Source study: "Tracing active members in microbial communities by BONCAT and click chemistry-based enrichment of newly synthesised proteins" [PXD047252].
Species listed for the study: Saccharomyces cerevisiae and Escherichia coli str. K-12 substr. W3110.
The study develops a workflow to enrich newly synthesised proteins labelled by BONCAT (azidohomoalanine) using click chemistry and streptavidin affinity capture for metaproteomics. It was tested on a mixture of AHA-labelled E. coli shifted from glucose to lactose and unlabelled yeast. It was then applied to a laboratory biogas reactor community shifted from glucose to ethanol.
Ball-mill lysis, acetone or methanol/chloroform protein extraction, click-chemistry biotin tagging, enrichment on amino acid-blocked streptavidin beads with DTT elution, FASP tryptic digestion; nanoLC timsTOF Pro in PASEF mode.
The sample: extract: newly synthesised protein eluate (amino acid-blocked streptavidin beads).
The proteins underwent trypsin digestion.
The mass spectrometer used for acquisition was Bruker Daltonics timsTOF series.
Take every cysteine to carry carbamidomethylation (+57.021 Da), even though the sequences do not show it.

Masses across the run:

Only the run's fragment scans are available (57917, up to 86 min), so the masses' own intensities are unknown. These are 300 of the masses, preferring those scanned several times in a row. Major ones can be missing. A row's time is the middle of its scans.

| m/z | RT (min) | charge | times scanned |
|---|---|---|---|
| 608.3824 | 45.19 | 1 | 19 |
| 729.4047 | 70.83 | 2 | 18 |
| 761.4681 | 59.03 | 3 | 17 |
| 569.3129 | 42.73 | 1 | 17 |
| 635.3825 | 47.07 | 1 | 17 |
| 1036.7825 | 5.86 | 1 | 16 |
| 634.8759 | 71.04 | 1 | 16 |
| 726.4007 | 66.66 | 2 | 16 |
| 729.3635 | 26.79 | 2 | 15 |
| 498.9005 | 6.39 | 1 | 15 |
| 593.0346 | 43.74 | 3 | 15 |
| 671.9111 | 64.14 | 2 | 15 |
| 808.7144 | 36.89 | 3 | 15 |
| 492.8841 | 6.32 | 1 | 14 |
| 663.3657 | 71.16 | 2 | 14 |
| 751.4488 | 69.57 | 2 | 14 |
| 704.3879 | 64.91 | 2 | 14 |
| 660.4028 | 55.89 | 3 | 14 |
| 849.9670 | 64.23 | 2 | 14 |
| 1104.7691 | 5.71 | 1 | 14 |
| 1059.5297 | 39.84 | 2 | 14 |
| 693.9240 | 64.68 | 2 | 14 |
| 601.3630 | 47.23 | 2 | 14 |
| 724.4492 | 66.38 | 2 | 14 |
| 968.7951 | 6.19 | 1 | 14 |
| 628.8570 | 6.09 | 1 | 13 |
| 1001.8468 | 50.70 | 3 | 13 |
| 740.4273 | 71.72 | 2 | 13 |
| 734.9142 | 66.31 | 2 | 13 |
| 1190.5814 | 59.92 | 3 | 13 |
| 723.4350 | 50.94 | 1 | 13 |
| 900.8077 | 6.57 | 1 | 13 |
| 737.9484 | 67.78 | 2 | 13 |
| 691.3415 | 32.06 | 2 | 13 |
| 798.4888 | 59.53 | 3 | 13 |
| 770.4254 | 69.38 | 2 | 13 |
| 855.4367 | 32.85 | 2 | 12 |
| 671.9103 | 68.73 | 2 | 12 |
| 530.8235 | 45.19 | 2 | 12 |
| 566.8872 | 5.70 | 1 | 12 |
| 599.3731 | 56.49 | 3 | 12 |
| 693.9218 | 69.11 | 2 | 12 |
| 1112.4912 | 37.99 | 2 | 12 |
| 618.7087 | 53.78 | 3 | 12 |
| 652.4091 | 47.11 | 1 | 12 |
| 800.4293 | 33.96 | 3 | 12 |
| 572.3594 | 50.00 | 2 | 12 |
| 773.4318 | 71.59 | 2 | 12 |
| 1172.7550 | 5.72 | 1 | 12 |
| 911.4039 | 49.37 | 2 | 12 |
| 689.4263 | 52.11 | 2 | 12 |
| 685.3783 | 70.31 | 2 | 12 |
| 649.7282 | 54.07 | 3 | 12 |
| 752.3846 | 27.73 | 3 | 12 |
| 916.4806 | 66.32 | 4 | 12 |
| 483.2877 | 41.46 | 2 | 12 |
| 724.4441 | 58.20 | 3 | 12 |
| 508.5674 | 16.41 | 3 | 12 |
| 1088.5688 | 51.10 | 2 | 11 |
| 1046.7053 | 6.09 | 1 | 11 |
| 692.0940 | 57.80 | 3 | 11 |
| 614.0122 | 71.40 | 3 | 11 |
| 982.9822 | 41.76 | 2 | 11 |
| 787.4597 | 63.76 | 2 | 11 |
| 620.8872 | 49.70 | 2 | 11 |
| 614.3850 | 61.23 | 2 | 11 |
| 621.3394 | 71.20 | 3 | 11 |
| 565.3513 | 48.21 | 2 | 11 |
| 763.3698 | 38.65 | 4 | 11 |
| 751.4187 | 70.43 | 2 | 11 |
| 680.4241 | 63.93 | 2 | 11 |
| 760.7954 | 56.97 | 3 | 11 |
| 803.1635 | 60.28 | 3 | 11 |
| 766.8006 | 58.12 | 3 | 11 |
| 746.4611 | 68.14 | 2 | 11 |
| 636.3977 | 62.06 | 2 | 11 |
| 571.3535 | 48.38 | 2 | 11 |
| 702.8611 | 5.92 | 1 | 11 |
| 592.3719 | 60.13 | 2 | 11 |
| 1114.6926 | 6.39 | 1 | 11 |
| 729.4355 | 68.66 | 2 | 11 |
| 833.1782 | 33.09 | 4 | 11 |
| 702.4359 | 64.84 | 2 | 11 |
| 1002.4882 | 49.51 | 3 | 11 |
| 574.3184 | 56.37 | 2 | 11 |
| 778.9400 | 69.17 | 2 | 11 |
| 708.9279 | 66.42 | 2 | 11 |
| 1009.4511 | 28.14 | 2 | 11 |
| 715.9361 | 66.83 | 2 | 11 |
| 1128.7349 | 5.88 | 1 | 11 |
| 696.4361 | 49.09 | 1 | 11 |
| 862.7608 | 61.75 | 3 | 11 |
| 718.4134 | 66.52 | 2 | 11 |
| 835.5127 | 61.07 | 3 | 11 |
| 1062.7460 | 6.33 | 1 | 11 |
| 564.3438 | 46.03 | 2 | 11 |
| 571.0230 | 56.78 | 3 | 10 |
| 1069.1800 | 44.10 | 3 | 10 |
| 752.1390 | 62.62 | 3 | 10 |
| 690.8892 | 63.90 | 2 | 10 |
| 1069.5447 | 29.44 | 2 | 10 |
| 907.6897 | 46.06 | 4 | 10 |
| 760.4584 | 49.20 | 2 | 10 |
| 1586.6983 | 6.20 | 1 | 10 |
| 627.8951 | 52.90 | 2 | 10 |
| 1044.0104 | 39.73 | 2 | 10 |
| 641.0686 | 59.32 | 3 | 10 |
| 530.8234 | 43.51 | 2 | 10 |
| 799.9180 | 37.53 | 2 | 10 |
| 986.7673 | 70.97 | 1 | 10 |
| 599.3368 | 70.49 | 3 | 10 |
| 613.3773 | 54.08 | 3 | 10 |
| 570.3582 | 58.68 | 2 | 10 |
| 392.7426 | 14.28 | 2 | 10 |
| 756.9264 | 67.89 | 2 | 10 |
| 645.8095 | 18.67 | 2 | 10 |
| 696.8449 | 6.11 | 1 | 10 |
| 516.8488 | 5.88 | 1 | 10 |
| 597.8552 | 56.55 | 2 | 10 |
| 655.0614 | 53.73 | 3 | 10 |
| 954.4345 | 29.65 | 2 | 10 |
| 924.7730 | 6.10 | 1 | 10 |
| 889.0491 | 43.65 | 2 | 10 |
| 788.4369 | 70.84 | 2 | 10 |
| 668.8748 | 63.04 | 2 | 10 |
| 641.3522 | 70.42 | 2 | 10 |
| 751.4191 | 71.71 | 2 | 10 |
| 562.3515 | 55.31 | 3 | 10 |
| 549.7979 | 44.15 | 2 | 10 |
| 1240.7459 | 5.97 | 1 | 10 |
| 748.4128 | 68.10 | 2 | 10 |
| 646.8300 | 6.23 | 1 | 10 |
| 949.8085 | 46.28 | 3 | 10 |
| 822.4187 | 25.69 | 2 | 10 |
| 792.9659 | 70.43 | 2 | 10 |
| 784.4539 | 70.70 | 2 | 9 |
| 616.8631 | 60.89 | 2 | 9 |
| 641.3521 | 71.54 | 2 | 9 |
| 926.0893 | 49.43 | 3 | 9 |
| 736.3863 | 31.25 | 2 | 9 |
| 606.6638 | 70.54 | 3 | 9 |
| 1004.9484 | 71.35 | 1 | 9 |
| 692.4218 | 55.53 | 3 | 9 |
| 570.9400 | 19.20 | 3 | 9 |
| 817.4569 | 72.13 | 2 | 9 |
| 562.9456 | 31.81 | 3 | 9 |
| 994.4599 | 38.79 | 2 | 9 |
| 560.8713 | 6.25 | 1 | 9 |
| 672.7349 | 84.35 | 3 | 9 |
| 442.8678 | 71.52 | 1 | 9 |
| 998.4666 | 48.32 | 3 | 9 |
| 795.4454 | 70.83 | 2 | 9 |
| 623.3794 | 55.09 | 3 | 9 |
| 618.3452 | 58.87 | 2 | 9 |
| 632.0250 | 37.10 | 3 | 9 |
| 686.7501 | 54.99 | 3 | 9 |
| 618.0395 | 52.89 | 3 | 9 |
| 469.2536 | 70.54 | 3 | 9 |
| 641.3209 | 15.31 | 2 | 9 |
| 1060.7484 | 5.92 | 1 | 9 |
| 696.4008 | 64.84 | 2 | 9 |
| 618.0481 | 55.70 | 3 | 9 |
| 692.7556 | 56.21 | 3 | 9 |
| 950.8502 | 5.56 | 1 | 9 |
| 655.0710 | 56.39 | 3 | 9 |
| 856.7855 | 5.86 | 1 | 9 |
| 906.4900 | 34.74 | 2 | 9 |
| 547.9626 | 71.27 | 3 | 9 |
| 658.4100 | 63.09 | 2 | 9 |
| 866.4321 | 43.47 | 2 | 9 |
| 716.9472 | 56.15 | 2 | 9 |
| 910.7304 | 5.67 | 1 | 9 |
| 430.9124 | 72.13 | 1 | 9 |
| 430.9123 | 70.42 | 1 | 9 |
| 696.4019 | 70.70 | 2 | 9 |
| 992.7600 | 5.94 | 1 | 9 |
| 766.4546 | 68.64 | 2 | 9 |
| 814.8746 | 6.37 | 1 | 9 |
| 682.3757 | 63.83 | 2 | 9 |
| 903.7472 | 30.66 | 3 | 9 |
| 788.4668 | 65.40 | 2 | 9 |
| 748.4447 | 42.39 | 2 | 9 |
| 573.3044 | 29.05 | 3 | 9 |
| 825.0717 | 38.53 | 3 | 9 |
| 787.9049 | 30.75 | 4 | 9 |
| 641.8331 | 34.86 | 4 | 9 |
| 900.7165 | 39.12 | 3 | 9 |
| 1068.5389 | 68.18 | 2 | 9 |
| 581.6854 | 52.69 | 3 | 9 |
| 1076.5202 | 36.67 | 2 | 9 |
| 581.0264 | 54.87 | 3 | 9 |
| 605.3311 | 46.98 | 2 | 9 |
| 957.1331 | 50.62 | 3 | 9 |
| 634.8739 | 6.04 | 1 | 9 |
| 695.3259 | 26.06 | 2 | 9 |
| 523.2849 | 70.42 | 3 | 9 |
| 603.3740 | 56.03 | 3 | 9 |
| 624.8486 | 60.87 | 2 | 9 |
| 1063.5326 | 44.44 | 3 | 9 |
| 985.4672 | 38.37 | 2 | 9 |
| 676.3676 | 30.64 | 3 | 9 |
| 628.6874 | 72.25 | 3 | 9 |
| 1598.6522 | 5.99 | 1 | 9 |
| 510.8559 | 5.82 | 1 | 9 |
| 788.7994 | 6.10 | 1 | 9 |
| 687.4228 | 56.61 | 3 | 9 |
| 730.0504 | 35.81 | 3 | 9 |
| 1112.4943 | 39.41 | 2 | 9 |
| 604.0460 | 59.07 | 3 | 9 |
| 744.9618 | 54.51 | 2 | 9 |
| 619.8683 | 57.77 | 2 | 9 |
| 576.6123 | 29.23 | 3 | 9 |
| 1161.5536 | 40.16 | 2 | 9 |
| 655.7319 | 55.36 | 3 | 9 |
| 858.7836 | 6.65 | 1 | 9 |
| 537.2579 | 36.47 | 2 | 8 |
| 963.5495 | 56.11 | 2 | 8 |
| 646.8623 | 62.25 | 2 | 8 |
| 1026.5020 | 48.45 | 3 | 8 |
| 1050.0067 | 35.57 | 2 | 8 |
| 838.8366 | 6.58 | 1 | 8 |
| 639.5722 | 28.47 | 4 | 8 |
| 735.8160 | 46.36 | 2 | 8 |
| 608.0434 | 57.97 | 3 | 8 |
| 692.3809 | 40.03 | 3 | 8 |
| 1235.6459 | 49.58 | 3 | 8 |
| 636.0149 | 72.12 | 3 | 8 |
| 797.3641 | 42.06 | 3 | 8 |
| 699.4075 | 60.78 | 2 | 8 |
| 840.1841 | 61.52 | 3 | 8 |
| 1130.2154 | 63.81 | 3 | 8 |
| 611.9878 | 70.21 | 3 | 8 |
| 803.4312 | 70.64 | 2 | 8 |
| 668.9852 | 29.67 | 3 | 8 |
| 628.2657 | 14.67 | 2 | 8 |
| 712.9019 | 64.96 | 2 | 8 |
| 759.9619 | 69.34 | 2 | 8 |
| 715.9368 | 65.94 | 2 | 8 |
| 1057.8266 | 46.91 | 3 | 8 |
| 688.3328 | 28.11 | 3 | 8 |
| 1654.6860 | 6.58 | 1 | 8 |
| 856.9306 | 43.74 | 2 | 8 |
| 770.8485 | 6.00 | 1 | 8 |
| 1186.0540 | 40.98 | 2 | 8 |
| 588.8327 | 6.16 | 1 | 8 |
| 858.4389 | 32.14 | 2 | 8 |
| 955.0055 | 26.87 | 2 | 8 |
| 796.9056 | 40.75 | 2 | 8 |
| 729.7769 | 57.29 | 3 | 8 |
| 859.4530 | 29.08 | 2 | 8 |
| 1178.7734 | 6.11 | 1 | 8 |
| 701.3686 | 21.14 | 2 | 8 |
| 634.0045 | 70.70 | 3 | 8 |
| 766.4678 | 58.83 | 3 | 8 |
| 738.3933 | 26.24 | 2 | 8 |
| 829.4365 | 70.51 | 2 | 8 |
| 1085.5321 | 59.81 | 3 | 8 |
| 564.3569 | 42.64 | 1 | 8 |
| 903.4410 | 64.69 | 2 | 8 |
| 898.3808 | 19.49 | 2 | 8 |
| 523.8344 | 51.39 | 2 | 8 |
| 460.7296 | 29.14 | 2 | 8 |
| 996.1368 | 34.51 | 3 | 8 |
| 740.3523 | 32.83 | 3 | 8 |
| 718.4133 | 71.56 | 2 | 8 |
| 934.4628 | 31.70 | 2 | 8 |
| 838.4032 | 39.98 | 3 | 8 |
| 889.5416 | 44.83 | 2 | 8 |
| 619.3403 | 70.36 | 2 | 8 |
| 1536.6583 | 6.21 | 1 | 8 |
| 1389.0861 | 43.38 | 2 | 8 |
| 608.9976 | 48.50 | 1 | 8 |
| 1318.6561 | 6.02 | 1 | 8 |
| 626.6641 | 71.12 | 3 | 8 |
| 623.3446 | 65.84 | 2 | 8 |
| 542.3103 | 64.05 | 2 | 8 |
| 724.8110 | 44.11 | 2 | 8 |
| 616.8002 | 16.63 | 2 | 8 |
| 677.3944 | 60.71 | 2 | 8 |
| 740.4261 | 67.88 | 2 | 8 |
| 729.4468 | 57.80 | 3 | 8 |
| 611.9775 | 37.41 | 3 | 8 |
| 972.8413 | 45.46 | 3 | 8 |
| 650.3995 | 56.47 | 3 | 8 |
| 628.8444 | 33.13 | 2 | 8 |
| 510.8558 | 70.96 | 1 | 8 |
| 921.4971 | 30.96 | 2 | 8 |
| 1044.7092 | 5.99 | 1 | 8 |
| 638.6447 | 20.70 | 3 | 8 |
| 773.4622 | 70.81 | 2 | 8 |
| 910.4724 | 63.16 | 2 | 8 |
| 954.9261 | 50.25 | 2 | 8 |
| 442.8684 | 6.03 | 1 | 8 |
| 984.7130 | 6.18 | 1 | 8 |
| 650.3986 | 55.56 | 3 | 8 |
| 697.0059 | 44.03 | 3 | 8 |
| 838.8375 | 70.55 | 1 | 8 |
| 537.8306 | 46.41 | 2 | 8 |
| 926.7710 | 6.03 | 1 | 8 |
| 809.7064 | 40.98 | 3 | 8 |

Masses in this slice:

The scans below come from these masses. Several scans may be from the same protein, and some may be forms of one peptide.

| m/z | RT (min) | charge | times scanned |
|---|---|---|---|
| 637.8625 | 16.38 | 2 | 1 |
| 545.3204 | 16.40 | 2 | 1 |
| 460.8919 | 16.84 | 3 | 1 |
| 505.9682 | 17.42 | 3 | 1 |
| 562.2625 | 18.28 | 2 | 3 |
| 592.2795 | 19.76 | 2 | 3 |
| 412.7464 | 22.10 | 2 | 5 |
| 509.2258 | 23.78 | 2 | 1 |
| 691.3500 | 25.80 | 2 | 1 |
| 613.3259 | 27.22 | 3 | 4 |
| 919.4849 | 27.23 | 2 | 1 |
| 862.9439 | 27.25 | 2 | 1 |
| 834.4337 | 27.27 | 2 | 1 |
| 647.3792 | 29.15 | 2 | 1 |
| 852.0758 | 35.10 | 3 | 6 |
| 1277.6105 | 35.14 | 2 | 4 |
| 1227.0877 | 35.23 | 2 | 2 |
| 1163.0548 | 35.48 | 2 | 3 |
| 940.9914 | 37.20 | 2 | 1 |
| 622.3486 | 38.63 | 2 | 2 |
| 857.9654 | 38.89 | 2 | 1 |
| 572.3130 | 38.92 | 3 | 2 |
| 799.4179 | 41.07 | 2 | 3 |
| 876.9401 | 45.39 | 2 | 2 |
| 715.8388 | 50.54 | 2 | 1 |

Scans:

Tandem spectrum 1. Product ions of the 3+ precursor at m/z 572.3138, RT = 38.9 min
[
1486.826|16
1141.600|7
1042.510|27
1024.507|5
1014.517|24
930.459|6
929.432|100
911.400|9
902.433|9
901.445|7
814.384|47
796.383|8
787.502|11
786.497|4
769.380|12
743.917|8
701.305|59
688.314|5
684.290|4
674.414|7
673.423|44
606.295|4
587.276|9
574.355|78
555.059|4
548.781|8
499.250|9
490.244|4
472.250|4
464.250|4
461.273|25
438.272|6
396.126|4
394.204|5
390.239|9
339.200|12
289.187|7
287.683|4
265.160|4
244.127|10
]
Best hit: DLSRDDLNLVLATAAK
Estimated probability: 99%
Source protein: Aspartate carbamoyltransferase catalytic subunit (pyrB, P0A788)
Assignments: 929.43 b8 | 574.36 y6 | 673.42 y7 | 1042.51 b9 | 461.27 y5 | 1014.52 a9 | 1486.83 y14 | 244.13 internal ATA | 390.24 y4 | 587.28 b5 | 743.92 y14^2 | 289.19 y3 | 1141.60 b10 | 1024.51 b9-18 | 472.25 b4 | 786.50 y8 | 287.68 y6^2 | 684.29 b6-18

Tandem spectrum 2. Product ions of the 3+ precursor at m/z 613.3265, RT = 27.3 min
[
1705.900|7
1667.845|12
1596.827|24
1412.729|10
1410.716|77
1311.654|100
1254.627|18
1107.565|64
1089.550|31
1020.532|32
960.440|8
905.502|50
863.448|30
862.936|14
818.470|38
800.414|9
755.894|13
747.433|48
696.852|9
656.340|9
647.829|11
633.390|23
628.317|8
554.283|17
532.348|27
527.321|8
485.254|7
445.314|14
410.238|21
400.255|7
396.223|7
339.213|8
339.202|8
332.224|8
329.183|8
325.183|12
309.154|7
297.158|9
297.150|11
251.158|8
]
Best hit: LGASVVGFSDSANTSLGKK
Estimated probability: 99%
Source protein: Aspartate carbamoyltransferase catalytic subunit (pyrB, P0A788)
Assignments: 1311.65 y13 | 1410.72 y14 | 1107.57 y11 | 905.50 y9 | 747.43 y7 | 818.47 y8 | 1020.53 y10 | 1089.55 y11-18 | 532.35 y5 | 1596.83 y16 | 633.39 y6 | 410.24 b5-18 | 1254.63 y12 | 554.28 y11^2 | 862.94 y18^2 | 445.31 y4 | 1667.85 y17 | 647.83 y13-17^2 | 656.34 y13^2 | 696.85 y14-18^2 | 332.22 y3 | 527.32 b6 | 329.18 b4

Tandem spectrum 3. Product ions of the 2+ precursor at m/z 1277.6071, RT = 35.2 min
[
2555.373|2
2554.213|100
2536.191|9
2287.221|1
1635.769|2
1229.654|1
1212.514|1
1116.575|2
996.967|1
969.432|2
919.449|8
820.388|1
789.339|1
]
Best hit: LATEFSGNVPVLNAGDGSNQHPTQT
Estimated probability: 60%
Source protein: Aspartate carbamoyltransferase catalytic subunit (pyrB, P0A788), if the peptide is right
Assignments: 2554.21 precursor | 919.45 b9 | 1635.77 y16 | 969.43 y9 | 1212.51 y12 | 996.97 y20^2 | 820.39 b8

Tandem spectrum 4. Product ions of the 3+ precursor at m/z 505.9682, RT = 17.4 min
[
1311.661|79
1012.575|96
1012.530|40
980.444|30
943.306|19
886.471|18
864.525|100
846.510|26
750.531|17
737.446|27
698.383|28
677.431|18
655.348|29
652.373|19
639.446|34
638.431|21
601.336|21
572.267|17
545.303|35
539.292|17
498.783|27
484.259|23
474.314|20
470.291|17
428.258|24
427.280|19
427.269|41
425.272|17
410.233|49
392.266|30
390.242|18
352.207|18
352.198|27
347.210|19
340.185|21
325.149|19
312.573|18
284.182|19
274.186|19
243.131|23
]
Best hit: LKANPQPELLKHK
Estimated probability: 90%
Source protein: Aspartate carbamoyltransferase catalytic subunit (pyrB, P0A788)
Assignments: 864.53 y7 | 410.23 b4-17 | 427.27 b4 | 846.51 y7-18 | 340.19 internal PEL | 638.43 y5 | 652.37 b6

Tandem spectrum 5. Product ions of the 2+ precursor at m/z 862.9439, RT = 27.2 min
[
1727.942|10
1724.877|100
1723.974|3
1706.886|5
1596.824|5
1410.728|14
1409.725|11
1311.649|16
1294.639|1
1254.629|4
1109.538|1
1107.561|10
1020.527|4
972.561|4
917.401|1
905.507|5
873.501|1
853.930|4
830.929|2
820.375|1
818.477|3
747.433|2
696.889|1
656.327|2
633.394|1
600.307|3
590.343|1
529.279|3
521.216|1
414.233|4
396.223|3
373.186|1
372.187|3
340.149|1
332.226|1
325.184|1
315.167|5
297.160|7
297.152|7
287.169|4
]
Compared with scan 2, this peptide measures about 113.08 Da lighter. The peaks in common include that scan's y9, y10, y11, y12, y13, y13^2, y14 and y16. Moved by the same mass: that scan's b6 to 414.23 (b5 here).
Best hit: GASVVGFSDSANTSLGKK
Estimated probability: 99%
Source protein: Aspartate carbamoyltransferase catalytic subunit (pyrB, P0A788)
Assignments: 1724.88 precursor | 1311.65 y13 | 1410.73 y14 | 1107.56 y11 | 297.15 b4-18 | 905.51 y9 | 315.17 b4 | 1596.82 y16 | 414.23 b5 | 1254.63 y12 | 853.93 precursor-18^2 | 287.17 a4 | 1020.53 y10 | 396.22 b5-18 | 818.48 y8 | 600.31 b7-18 | 747.43 y7 | 656.33 y13^2 | 820.38 b9 | 633.39 y6 | 332.23 y3 | 1294.64 y13-17

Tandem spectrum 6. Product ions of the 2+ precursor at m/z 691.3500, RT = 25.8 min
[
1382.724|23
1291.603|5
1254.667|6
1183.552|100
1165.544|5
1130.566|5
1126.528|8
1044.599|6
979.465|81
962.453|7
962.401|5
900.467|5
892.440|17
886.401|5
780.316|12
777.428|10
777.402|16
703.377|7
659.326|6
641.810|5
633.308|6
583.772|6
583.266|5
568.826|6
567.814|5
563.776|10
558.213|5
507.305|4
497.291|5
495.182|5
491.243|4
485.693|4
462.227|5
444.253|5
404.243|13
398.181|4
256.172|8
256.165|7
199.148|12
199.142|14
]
Best hit: VVGFSDSANTSLGK
Estimated probability: 99%
Source protein: Aspartate carbamoyltransferase catalytic subunit (pyrB, P0A788)
Assignments: 1183.55 y12 | 979.47 y10 | 892.44 y9 | 777.40 y8 | 199.14 b2 | 404.24 y4 | 563.78 y11^2 | 1126.53 y11 | 256.17 b3 | 962.45 y10-17 | 583.77 y12-17^2 | 633.31 y13-17^2 | 1165.54 y12-18 | 583.27 y12-18^2 | 641.81 y13^2

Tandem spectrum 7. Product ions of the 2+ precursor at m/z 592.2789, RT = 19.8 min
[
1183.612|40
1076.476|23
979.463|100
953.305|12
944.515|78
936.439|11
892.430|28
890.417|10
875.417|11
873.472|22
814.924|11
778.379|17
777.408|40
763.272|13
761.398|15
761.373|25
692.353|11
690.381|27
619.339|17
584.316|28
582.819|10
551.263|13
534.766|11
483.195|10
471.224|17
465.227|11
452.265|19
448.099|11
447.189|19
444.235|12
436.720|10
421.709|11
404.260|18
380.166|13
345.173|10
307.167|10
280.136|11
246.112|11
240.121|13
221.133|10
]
Compared with scan 6, the neutral mass is about 198.14 Da lighter. Shared peaks include that scan's y8, y9 and y10.
Best hit: GFSDSANTSLGK
Estimated probability: 90%
Source protein: Aspartate carbamoyltransferase catalytic subunit (pyrB, P0A788)
Assignments: 979.46 y10 | 777.41 y8 | 892.43 y9 | 690.38 y7 | 619.34 y6 | 875.42 y9-17

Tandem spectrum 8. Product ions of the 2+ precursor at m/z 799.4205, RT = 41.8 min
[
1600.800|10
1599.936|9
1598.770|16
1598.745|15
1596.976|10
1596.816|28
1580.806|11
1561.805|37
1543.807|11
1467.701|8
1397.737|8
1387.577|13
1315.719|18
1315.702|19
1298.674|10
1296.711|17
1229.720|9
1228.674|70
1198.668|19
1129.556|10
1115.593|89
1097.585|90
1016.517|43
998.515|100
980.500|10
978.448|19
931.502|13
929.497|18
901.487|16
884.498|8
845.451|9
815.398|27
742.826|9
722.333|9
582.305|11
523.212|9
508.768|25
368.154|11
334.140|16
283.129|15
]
Best hit: KGETLADTISVISTY
Estimated probability: 80%
Source protein: Aspartate carbamoyltransferase catalytic subunit (pyrB, P0A788), if the peptide is right
Assignments: 998.52 y9 | 1097.59 b11-18 | 1115.59 b11 | 1228.67 b12 | 1016.52 b10 | 508.77 b10^2 | 929.50 b9 | 1315.72 b13 | 283.13 y2 | 582.31 y5 | 980.50 y9-18 | 1298.67 b13-17

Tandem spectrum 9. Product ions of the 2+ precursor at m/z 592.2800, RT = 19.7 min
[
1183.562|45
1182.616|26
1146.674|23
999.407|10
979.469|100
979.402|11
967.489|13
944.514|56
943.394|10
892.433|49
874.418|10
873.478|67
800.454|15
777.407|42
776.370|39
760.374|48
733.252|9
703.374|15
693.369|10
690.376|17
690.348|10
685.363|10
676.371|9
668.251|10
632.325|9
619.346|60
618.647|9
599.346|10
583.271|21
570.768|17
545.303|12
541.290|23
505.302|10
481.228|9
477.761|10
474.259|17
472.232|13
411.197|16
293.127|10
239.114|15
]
Same precursor as scan 7 and at about the same time. Shared peaks include scan 7's y6, y7, y8, y9 and y10.
Best hit: GFSDSANTSLGK
Estimated probability: 99%
Source protein: Aspartate carbamoyltransferase catalytic subunit (pyrB, P0A788)
Assignments: 979.47 y10 | 619.35 y6 | 892.43 y9 | 760.37 y8-17 | 1183.56 precursor | 777.41 y8 | 583.27 precursor-18^2 | 690.38 y7 | 505.30 y5 | 874.42 y9-18 | 481.23 y10-18^2

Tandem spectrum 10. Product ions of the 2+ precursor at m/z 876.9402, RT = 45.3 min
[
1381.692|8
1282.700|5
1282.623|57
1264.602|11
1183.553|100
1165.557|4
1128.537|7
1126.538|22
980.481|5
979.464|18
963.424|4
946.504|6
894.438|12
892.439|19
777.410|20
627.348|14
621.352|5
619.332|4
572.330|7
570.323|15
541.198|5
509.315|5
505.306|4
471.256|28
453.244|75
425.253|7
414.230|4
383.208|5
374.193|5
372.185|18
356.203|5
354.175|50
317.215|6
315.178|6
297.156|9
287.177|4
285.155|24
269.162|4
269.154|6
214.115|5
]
Relative to scan 6, this peptide measures about 371.18 Da heavier. Shared peaks include scan 6's y8, y9, y10, y11 and y12. Shifted by that mass: that scan's b2 to 570.32 (b6 here), b3 to 627.35 (b7 here).
Best hit: (carb)-LGASVVGFSDSANTSLGK
Estimated probability: 90%
Source protein: Aspartate carbamoyltransferase catalytic subunit (pyrB, P0A788)
Assignments: 1183.55 y12 | 453.24 b5-18 | 1282.62 y13 | 354.18 b4-18 | 471.26 b5 | 285.16 b3 | 1126.54 y11 | 777.41 y8 | 892.44 y9 | 372.19 b4 | 979.46 y10 | 570.32 b6 | 627.35 b7 | 1264.60 y13-18 | 1381.69 y14 | 317.22 y3 | 214.12 b2 | 619.33 y6 | 1165.56 y12-18 | 505.31 y5

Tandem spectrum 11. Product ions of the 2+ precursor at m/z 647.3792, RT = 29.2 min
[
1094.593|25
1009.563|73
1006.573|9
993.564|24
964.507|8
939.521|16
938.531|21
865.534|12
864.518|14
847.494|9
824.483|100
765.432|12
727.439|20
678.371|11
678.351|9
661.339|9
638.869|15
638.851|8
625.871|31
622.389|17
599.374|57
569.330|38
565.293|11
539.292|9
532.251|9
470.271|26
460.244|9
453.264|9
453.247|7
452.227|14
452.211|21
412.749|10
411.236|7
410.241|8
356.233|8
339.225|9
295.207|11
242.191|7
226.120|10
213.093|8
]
Best hit: (carb)-LKANPQPELLK
Estimated probability: 85%
Source protein: Aspartate carbamoyltransferase catalytic subunit (pyrB, P0A788)
Assignments: 824.48 y7 | 1009.56 y9 | 599.37 y5 | 569.33 y10^2 | 470.27 b4 | 938.53 y8 | 452.21 internal PQPE | 727.44 y6 | 638.87 precursor-17^2 | 565.29 internal PQPEL | 226.12 internal PQ | 412.75 y7^2 | 678.35 b6-17 | 356.23 b3 | 453.25 b4-17 | 411.24 internal KANP

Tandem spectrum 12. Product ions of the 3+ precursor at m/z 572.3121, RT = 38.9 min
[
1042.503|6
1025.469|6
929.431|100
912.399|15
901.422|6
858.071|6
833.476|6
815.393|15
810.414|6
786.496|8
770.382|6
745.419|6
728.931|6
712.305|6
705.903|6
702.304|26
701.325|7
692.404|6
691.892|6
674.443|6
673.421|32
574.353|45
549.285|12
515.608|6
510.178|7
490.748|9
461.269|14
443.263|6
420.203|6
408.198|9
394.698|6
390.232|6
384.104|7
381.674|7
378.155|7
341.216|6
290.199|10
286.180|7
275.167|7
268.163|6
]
Same precursor as scan 1 and at about the same time. Recurring here: scan 1's b8, b9, y4, y5, y6, y7 and y8.
Best hit: DLSRDDLNLVLATAAK
Estimated probability: 90%
Source protein: Aspartate carbamoyltransferase catalytic subunit (pyrB, P0A788)
Assignments: 929.43 b8 | 574.35 y6 | 673.42 y7 | 702.30 b6 | 912.40 b8-17 | 815.39 b7 | 461.27 y5 | 408.20 b7^2 | 786.50 y8 | 1042.50 b9 | 390.23 y4 | 691.89 y13-17^2 | 341.22 internal LNL | 1025.47 b9-17 | 443.26 y5-18

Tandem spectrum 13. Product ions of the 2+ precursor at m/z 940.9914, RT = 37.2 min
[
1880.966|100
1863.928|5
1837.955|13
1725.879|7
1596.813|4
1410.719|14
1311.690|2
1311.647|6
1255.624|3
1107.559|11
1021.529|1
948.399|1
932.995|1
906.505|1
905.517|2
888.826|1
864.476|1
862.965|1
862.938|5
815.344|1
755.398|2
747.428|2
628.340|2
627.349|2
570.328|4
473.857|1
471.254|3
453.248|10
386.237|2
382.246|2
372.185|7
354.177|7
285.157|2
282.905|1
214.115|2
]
Against scan 2, this peptide measures about 43.01 Da heavier. Recurring here: scan 2's y7, y9, y11, y13, y14, y16 and y18^2. Shifted by that mass: scan 2's b4 to 372.19, b6 to 570.33.
Best hit: (carb)-LGASVVGFSDSANTSLGKK
Estimated probability: 85%
Source protein: Aspartate carbamoyltransferase catalytic subunit (pyrB, P0A788)
Assignments: 1880.97 precursor | 1410.72 y14 | 1107.56 y11 | 453.25 y9^2 | 354.18 b4-18 | 372.19 b4 | 1311.65 y13 | 862.94 y18^2 | 570.33 b6 | 1596.81 y16 | 471.25 b5 | 755.40 y15^2 | 285.16 b3 | 747.43 y7 | 627.35 b7 | 214.12 b2 | 386.24 internal SLGK | 905.52 y9

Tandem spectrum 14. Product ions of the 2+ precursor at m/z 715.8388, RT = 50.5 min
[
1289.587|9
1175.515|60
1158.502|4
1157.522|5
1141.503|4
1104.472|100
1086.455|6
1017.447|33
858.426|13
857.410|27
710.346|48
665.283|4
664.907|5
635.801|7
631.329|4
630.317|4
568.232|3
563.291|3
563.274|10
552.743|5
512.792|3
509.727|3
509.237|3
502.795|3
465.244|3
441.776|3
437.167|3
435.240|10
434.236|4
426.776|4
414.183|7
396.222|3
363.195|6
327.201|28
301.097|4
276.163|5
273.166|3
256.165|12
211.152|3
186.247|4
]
Best hit: (carb)-VIASCFFEASTR
Estimated probability: 80%
Source protein: Aspartate carbamoyltransferase catalytic subunit (pyrB, P0A788), if the peptide is right
Assignments: 1104.47 y9 | 1175.52 y10 | 710.35 y6 | 1017.45 y8 | 327.20 b3 | 857.41 y7 | 256.17 b2 | 563.27 y5 | 635.80 y11-18^2 | 363.20 y3 | 1086.46 y9-18 | 1157.52 y10-18 | 276.16 y2 | 552.74 y9^2 | 434.24 y4 | 1158.50 y10-17 | 396.22 b4-18

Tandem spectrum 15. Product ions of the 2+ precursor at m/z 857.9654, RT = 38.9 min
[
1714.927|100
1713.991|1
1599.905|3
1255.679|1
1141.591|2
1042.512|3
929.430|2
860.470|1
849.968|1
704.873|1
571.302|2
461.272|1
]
The same neutral mass as scan 12, at another charge and at about the same time. The peaks in common include scan 12's b8, b9 and y5.
Best hit: DLSRDDLNLVLATAAK
Estimated probability: 90%
Source protein: Aspartate carbamoyltransferase catalytic subunit (pyrB, P0A788)
Assignments: 1714.93 precursor | 1599.91 y15 | 1042.51 b9 | 1141.59 b10 | 929.43 b8 | 571.30 b10^2 | 461.27 y5 | 704.87 b13-18^2

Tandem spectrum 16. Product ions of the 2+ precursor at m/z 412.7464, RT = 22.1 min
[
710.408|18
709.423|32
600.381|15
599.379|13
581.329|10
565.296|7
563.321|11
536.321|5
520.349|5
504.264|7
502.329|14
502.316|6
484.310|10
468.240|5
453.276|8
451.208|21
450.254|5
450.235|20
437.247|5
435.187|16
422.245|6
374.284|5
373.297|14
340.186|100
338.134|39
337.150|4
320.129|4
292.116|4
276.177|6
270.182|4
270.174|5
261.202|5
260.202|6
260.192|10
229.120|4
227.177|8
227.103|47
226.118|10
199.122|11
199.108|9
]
Best hit: PQPELLK
Estimated probability: 80%
Source protein: Aspartate carbamoyltransferase catalytic subunit (pyrB, P0A788), if the peptide is right
Assignments: 340.19 internal PEL | 709.42 y6-18 | 710.41 y6-17 | 435.19 b4-17 | 502.33 y4 | 599.38 y5 | 226.12 b2 | 484.31 y4-18 | 260.19 y2 | 565.30 b5

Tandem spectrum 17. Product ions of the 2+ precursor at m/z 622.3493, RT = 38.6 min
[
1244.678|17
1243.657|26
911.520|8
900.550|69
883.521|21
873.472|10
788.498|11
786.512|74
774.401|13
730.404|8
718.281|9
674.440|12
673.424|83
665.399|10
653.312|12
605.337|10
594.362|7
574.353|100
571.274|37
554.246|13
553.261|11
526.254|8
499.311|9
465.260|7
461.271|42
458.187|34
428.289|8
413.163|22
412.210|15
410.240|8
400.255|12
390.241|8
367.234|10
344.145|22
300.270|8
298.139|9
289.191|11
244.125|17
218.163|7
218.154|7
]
Relative to scan 12, the neutral mass is about 471.23 Da lighter. Recurring here: scan 12's y4, y5, y6, y7 and y8. Moved by the same mass: that scan's b9 to 571.27 (b5 here).
Best hit: DDLNLVLATAAK
Estimated probability: 99%
Source protein: Aspartate carbamoyltransferase catalytic subunit (pyrB, P0A788)
Assignments: 574.35 y6 | 673.42 y7 | 786.51 y8 | 900.55 y9 | 461.27 y5 | 571.27 b5 | 458.19 b4 | 344.15 b3 | 883.52 y9-17 | 554.25 b5-17 | 653.31 b6-17 | 553.26 b5-18 | 289.19 y3 | 390.24 y4 | 218.15 y2

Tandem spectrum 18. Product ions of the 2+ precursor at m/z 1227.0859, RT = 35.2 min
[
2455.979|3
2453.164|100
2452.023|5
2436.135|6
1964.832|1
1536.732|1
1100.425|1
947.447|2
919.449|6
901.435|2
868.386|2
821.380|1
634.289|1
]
Best hit: LATEFSGNVPVLNAGDGSNQHPTQ
Estimated probability: 60%
Source protein: Aspartate carbamoyltransferase catalytic subunit (pyrB, P0A788), if the peptide is right
Assignments: 2453.16 precursor | 919.45 b9 | 868.39 y8 | 901.44 b9-18

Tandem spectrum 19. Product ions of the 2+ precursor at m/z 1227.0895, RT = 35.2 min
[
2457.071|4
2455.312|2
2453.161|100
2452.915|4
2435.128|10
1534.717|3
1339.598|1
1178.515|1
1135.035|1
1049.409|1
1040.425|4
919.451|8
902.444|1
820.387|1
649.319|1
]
Best hit: LATEFSGNVPVLNAGDGSNQHPTQ
Estimated probability: 60%
Source protein: Aspartate carbamoyltransferase catalytic subunit (pyrB, P0A788), if the peptide is right
Assignments: 2453.16 precursor | 919.45 b9 | 1040.43 y10 | 1534.72 y15 | 649.32 b6 | 1135.04 y22^2 | 820.39 b8

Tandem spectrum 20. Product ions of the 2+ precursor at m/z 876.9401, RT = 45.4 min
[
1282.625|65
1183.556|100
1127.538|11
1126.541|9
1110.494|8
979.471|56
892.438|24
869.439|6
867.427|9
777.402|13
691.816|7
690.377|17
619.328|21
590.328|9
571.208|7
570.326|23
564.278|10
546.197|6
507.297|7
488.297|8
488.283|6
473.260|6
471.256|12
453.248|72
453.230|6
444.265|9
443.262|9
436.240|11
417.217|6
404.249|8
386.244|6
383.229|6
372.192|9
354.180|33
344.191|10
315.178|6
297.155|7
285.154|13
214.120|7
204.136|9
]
The same precursor as scan 10 and at about the same time. Shared peaks include scan 10's b5, b6, y8, y9, y10, y11, y12 and y13.
Best hit: (carb)-LGASVVGFSDSANTSLGK
Estimated probability: 85%
Source protein: Aspartate carbamoyltransferase catalytic subunit (pyrB, P0A788)
Assignments: 1183.56 y12 | 453.25 b5-18 | 1282.63 y13 | 979.47 y10 | 354.18 b4-18 | 892.44 y9 | 570.33 b6 | 690.38 y7 | 285.15 b3 | 777.40 y8 | 471.26 b5 | 1127.54 y11 13C | 344.19 a4 | 1126.54 y11 | 372.19 b4 | 204.14 y2 | 443.26 a5 | 404.25 y4 | 214.12 b2 | 386.24 y4-18

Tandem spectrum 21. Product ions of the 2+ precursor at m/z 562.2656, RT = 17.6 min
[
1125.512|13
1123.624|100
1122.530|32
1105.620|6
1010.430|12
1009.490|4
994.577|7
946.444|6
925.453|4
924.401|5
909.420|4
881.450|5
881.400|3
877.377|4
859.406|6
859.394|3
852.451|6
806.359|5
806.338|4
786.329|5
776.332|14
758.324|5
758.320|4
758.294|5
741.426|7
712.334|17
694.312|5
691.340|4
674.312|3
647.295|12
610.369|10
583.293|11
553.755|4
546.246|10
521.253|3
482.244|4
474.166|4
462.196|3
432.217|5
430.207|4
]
Best hit: LSFETSM(ox)HR
Estimated probability: 99%
Source protein: Aspartate carbamoyltransferase catalytic subunit (pyrB, P0A788)
Assignments: 712.33 y6-64 | 776.33 y6 | 647.30 y5 | 1010.43 y8 | 583.29 y5-64 | 546.25 y4 | 859.41 y7-64 | 946.44 y8-64 | 758.32 y6-18 | 482.24 y4-64 | 553.76 precursor-17^2

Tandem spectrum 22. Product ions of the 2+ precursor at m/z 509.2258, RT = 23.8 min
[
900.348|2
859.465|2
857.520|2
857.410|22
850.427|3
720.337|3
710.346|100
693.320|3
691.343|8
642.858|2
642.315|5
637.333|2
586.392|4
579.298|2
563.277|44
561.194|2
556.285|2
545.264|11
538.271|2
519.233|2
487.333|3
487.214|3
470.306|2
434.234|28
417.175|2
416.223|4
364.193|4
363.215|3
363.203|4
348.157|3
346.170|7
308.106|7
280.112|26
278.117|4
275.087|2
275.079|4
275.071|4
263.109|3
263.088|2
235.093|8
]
Best hit: CFFEASTR
Estimated probability: 99%
Source protein: Aspartate carbamoyltransferase catalytic subunit (pyrB, P0A788)
Assignments: 710.35 y6 | 563.28 y5 | 434.23 y4 | 280.11 a2 | 857.41 y7 | 545.26 y5-18 | 308.11 b2 | 346.17 y3-17 | 416.22 y4-18 | 693.32 y6-17 | 348.16 internal FEA

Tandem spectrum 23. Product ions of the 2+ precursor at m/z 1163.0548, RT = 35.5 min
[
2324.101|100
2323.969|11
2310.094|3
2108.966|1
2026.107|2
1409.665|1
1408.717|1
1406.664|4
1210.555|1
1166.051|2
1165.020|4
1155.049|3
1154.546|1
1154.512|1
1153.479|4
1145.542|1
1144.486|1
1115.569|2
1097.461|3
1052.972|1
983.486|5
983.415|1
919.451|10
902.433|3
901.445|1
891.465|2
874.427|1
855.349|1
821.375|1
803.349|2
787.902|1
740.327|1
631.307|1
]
Best hit: LATEFSGNVPVLNAGDGSNQHPT
Estimated probability: 90%
Source protein: Aspartate carbamoyltransferase catalytic subunit (pyrB, P0A788)
Assignments: 919.45 b9 | 1406.66 y14 | 1097.46 y11 | 1155.05 precursor-17^2 13C | 902.43 b9-17 | 1115.57 b11 | 803.35 b8-17 | 1210.56 y12 | 1154.55 precursor-17^2 | 983.42 y10 | 2108.97 b21 | 855.35 y8 | 901.45 b9-18 | 631.31 b6-18 | 740.33 y7

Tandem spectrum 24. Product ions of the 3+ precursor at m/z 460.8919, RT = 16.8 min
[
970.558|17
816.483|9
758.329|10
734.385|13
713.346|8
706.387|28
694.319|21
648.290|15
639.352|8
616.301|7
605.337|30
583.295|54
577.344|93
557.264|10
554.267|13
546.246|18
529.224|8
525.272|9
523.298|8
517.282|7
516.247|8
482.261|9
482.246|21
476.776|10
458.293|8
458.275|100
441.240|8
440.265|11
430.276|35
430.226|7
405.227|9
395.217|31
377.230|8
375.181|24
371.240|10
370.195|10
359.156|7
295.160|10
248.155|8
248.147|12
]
Best hit: TRLSFETSM(ox)HR
Estimated probability: 99%
Source protein: Aspartate carbamoyltransferase catalytic subunit (pyrB, P0A788)
Assignments: 458.28 b4 | 577.34 a5 | 583.30 y5-64 | 430.28 a4 | 395.22 y3-64 | 605.34 b5 | 706.39 a6 | 375.18 y9^3 | 482.25 y4-64 | 546.25 y4 | 734.39 b6 | 440.27 b4-18 | 758.33 y6-18 | 371.24 b3 | 441.24 b4-17 | 529.22 y4-17

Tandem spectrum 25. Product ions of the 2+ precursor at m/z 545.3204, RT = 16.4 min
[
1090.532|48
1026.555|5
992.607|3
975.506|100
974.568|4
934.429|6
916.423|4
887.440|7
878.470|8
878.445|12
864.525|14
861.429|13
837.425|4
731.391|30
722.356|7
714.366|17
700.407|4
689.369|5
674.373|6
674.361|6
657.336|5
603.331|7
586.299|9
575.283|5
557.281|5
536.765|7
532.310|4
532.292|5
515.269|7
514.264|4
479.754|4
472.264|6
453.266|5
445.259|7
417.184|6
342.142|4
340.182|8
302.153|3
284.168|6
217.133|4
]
Best hit: PQPELLKHK
Estimated probability: 55%
Source protein: Aspartate carbamoyltransferase catalytic subunit (pyrB, P0A788), if the peptide is right
Assignments: 864.53 y7 | 284.17 y2 | 472.26 b8^2 | 974.57 y8-18 | 992.61 y8

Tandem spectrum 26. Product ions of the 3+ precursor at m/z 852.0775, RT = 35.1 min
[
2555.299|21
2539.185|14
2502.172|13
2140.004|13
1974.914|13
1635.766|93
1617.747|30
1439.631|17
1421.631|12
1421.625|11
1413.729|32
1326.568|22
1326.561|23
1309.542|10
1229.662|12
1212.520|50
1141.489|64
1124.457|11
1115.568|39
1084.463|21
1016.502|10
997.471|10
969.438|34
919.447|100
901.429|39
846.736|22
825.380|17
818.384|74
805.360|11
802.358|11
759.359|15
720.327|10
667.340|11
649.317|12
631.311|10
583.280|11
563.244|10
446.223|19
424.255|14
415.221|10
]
Relative to scan 23, this peptide measures about 229.12 Da heavier. Shared peaks include scan 23's b9 and b11. Shifted by that mass: that scan's y7 to 969.44 (y9 here), y8 to 1084.46 (y10 here), y10 to 1212.52 (y12 here), y11 to 1326.57 (y13 here), y14 to 1635.77 (y16 here).
Best hit: LATEFSGNVPVLNAGDGSNQHPTQT
Estimated probability: 99%
Source protein: Aspartate carbamoyltransferase catalytic subunit (pyrB, P0A788)
Assignments: 919.45 b9 | 1635.77 y16 | 818.38 y16^2 | 1141.49 y11 | 1212.52 y12 | 901.43 b9-18 | 1115.57 b11 | 969.44 y9 | 1413.73 b14 | 1617.75 y16-18 | 1326.57 y13 | 1084.46 y10 | 446.22 y4 | 825.38 y7 | 1439.63 y14 | 424.26 internal PVLN | 2140.00 y21 | 1974.91 y20-18 | 1421.63 y14-18 | 649.32 b6 | 583.28 y5 | 1124.46 y11-17 | 415.22 b4 | 631.31 b6-18 | 1309.54 y13-17 | 720.33 y14^2 | 1016.50 b10

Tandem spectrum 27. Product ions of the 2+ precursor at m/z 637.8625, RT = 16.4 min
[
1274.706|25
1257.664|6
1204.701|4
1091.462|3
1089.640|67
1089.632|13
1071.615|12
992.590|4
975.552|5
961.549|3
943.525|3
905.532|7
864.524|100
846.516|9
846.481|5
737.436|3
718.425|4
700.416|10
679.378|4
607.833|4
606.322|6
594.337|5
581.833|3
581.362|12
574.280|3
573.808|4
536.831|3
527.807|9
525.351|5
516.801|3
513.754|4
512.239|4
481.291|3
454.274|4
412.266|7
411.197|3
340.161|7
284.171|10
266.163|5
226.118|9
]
Best hit: ANPQPELLKHK
Estimated probability: 99%
Source protein: Aspartate carbamoyltransferase catalytic subunit (pyrB, P0A788)
Assignments: 864.52 y7 | 1089.64 y9 | 581.36 internal PELLK | 284.17 y2 | 846.52 y7-18 | 226.12 internal PQ | 340.16 internal NPQ | 412.27 y3 | 266.16 y2-18 | 975.55 y8-17 | 525.35 y4 | 992.59 y8 | 718.43 internal PELLKH | 411.20 b4

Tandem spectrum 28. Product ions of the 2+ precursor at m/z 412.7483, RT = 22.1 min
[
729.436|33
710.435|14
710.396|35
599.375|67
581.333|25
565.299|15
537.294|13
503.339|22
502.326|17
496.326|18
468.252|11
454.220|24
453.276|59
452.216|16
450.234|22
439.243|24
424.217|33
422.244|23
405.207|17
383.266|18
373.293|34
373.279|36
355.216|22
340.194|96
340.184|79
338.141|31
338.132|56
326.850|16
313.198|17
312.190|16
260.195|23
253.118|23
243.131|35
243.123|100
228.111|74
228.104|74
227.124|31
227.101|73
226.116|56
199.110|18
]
Best hit: PQPELLK
Estimated probability: 95%
Source protein: Aspartate carbamoyltransferase catalytic subunit (pyrB, P0A788)
Assignments: 340.18 internal PEL | 599.38 y5 | 226.12 b2 | 373.28 y3 | 710.40 y6-17 | 424.22 a4 | 260.20 y2 | 355.22 y6-18^2 | 502.33 y4 | 452.22 b4 | 565.30 b5

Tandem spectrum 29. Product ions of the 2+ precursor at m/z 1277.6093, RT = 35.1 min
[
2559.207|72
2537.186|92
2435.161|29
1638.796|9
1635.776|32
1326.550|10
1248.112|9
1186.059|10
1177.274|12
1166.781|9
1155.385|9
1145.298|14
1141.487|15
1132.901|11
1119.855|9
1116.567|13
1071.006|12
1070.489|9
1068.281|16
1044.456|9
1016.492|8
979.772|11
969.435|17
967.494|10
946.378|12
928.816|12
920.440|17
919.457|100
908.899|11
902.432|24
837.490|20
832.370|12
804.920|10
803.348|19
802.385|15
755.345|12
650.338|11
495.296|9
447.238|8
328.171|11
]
The same neutral mass as scan 26, in a different charge state and at about the same time. Recurring here: that scan's b9, b10, y9, y11, y13 and y16.
Best hit: LATEFSGNVPVLNAGDGSNQHPTQT
Estimated probability: 90%
Source protein: Aspartate carbamoyltransferase catalytic subunit (pyrB, P0A788)
Assignments: 919.46 b9 | 1635.78 y16 | 2435.16 b24 | 902.43 b9-17 | 803.35 b8-17 | 969.44 y9 | 802.39 b8-18 | 1141.49 y11 | 1326.55 y13 | 1070.49 y21^2 | 495.30 internal PVLNA | 1016.49 b10

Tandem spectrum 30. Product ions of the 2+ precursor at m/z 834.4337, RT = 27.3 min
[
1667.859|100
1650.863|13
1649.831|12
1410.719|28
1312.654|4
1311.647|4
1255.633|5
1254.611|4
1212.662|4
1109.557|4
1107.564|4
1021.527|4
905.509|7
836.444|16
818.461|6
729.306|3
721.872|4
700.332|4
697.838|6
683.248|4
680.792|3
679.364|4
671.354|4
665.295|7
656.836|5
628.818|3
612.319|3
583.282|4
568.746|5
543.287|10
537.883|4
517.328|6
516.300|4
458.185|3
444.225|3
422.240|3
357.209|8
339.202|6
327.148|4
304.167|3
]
Relative to scan 5, this peptide measures about 57.02 Da lighter. The peaks in common include that scan's y8, y9, y11, y12, y13 and y14. Moved by the same mass: that scan's b5 to 357.21 (b4 here).
Best hit: ASVVGFSDSANTSLGKK
Estimated probability: 90%
Source protein: Aspartate carbamoyltransferase catalytic subunit (pyrB, P0A788)
Assignments: 1667.86 precursor | 1410.72 y14 | 543.29 b6-18 | 357.21 b4 | 905.51 y9 | 339.20 b4-18 | 818.46 y8 | 1254.61 y12 | 1311.65 y13 | 1312.65 y13 13C | 1107.56 y11 | 304.17 internal VGF

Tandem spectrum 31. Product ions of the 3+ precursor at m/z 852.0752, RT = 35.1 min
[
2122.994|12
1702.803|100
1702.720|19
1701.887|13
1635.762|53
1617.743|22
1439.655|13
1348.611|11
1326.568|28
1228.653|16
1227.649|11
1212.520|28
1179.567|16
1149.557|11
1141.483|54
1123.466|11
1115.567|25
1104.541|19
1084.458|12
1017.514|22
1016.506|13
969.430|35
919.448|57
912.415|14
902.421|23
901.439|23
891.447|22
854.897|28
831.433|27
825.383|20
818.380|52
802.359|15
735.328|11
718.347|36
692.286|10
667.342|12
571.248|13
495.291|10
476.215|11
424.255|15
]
Same neutral mass as scan 29, in a different charge state and at about the same time. The peaks in common include scan 29's b9, b10, y9, y11, y13 and y16.
Best hit: LATEFSGNVPVLNAGDGSNQHPTQT
Estimated probability: 90%
Source protein: Aspartate carbamoyltransferase catalytic subunit (pyrB, P0A788)
Assignments: 919.45 b9 | 1141.48 y11 | 1635.76 y16 | 818.38 y16^2 | 969.43 y9 | 1326.57 y13 | 1212.52 y12 | 1115.57 b11 | 901.44 b9-18 | 902.42 b9-17 | 1617.74 y16-18 | 825.38 y7 | 1228.65 b12 | 424.26 internal PVLN | 802.36 b8-18 | 912.42 y8 | 1439.66 y14 | 571.25 y11^2 | 1016.51 b10 | 2122.99 y21-17 | 1084.46 y10 | 1123.47 y11-18 | 476.22 y9-18^2 | 495.29 internal PVLNA

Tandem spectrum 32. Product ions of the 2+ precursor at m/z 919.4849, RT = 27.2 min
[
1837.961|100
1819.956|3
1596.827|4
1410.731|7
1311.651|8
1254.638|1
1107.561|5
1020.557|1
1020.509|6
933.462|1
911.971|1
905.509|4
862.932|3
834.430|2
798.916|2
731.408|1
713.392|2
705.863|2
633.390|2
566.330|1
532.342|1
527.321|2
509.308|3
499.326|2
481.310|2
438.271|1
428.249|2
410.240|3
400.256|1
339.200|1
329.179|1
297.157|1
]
The same neutral mass as scan 2, in a different charge state and at about the same time. Shared peaks include that scan's y6, y9, y11, y12, y13, y14, y16 and y18^2.
Best hit: LGASVVGFSDSANTSLGKK
Estimated probability: 99%
Source protein: Aspartate carbamoyltransferase catalytic subunit (pyrB, P0A788)
Assignments: 1837.96 precursor | 1311.65 y13 | 1410.73 y14 | 1020.51 b11 | 1107.56 y11 | 1596.83 y16 | 905.51 y9 | 509.31 b6-18 | 410.24 b5-18 | 862.93 y18^2 | 705.86 y14^2 | 713.39 b8-18 | 499.33 a6 | 798.92 y16^2 | 527.32 b6 | 428.25 b5 | 834.43 y17^2 | 633.39 y6 | 329.18 b4 | 532.34 y5 | 933.46 b10 | 1254.64 y12 | 400.26 a5 | 731.41 b8 | 566.33 b7-18

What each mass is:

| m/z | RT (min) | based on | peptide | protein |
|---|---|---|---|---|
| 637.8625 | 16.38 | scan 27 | ANPQPELLKHK | pyrB |
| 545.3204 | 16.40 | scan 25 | PQPELLKHK (uncertain) | pyrB, if the peptide is right |
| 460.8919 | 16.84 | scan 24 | TRLSFETSM(ox)HR | pyrB |
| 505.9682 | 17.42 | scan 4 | LKANPQPELLKHK | pyrB |
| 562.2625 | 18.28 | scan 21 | LSFETSM(ox)HR | pyrB |
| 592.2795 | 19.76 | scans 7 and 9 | GFSDSANTSLGK | pyrB |
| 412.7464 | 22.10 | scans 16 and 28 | PQPELLK | pyrB |
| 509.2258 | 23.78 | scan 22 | CFFEASTR | pyrB |
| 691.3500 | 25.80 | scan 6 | VVGFSDSANTSLGK | pyrB |
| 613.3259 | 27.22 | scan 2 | LGASVVGFSDSANTSLGKK | pyrB |
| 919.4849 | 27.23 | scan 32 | LGASVVGFSDSANTSLGKK | pyrB |
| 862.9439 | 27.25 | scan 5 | GASVVGFSDSANTSLGKK | pyrB |
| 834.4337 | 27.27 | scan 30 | ASVVGFSDSANTSLGKK | pyrB |
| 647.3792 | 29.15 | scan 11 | (carb)-LKANPQPELLK | pyrB |
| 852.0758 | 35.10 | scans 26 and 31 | LATEFSGNVPVLNAGDGSNQHPTQT | pyrB |
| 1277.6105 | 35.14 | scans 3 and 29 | LATEFSGNVPVLNAGDGSNQHPTQT | pyrB |
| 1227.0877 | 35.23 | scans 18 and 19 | LATEFSGNVPVLNAGDGSNQHPTQ (uncertain) | pyrB, if the peptide is right |
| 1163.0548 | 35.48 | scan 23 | LATEFSGNVPVLNAGDGSNQHPT | pyrB |
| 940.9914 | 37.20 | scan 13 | (carb)-LGASVVGFSDSANTSLGKK | pyrB |
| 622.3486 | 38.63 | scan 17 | DDLNLVLATAAK | pyrB |
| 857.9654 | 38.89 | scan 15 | DLSRDDLNLVLATAAK | pyrB |
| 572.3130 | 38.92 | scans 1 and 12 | DLSRDDLNLVLATAAK | pyrB |
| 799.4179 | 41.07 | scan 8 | KGETLADTISVISTY (uncertain) | pyrB, if the peptide is right |
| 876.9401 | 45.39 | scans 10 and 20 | (carb)-LGASVVGFSDSANTSLGK | pyrB |
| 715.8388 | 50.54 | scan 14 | (carb)-VIASCFFEASTR (uncertain) | pyrB, if the peptide is right |

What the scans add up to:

- Scans 1, 2, 4, 5, 6, 7, 9, 10, 11, 12, 13, 15, 17, 20, 21, 22, 23, 24, 26, 27, 28, 29, 30, 31 and 32: 17 peptides of Aspartate carbamoyltransferase catalytic subunit (pyrB, P0A788). These scans cover residues 15-43, 48-85 and 115-139 of its 311 residues. Scans 3, 8, 14, 16, 18, 19 and 25 may belong here too.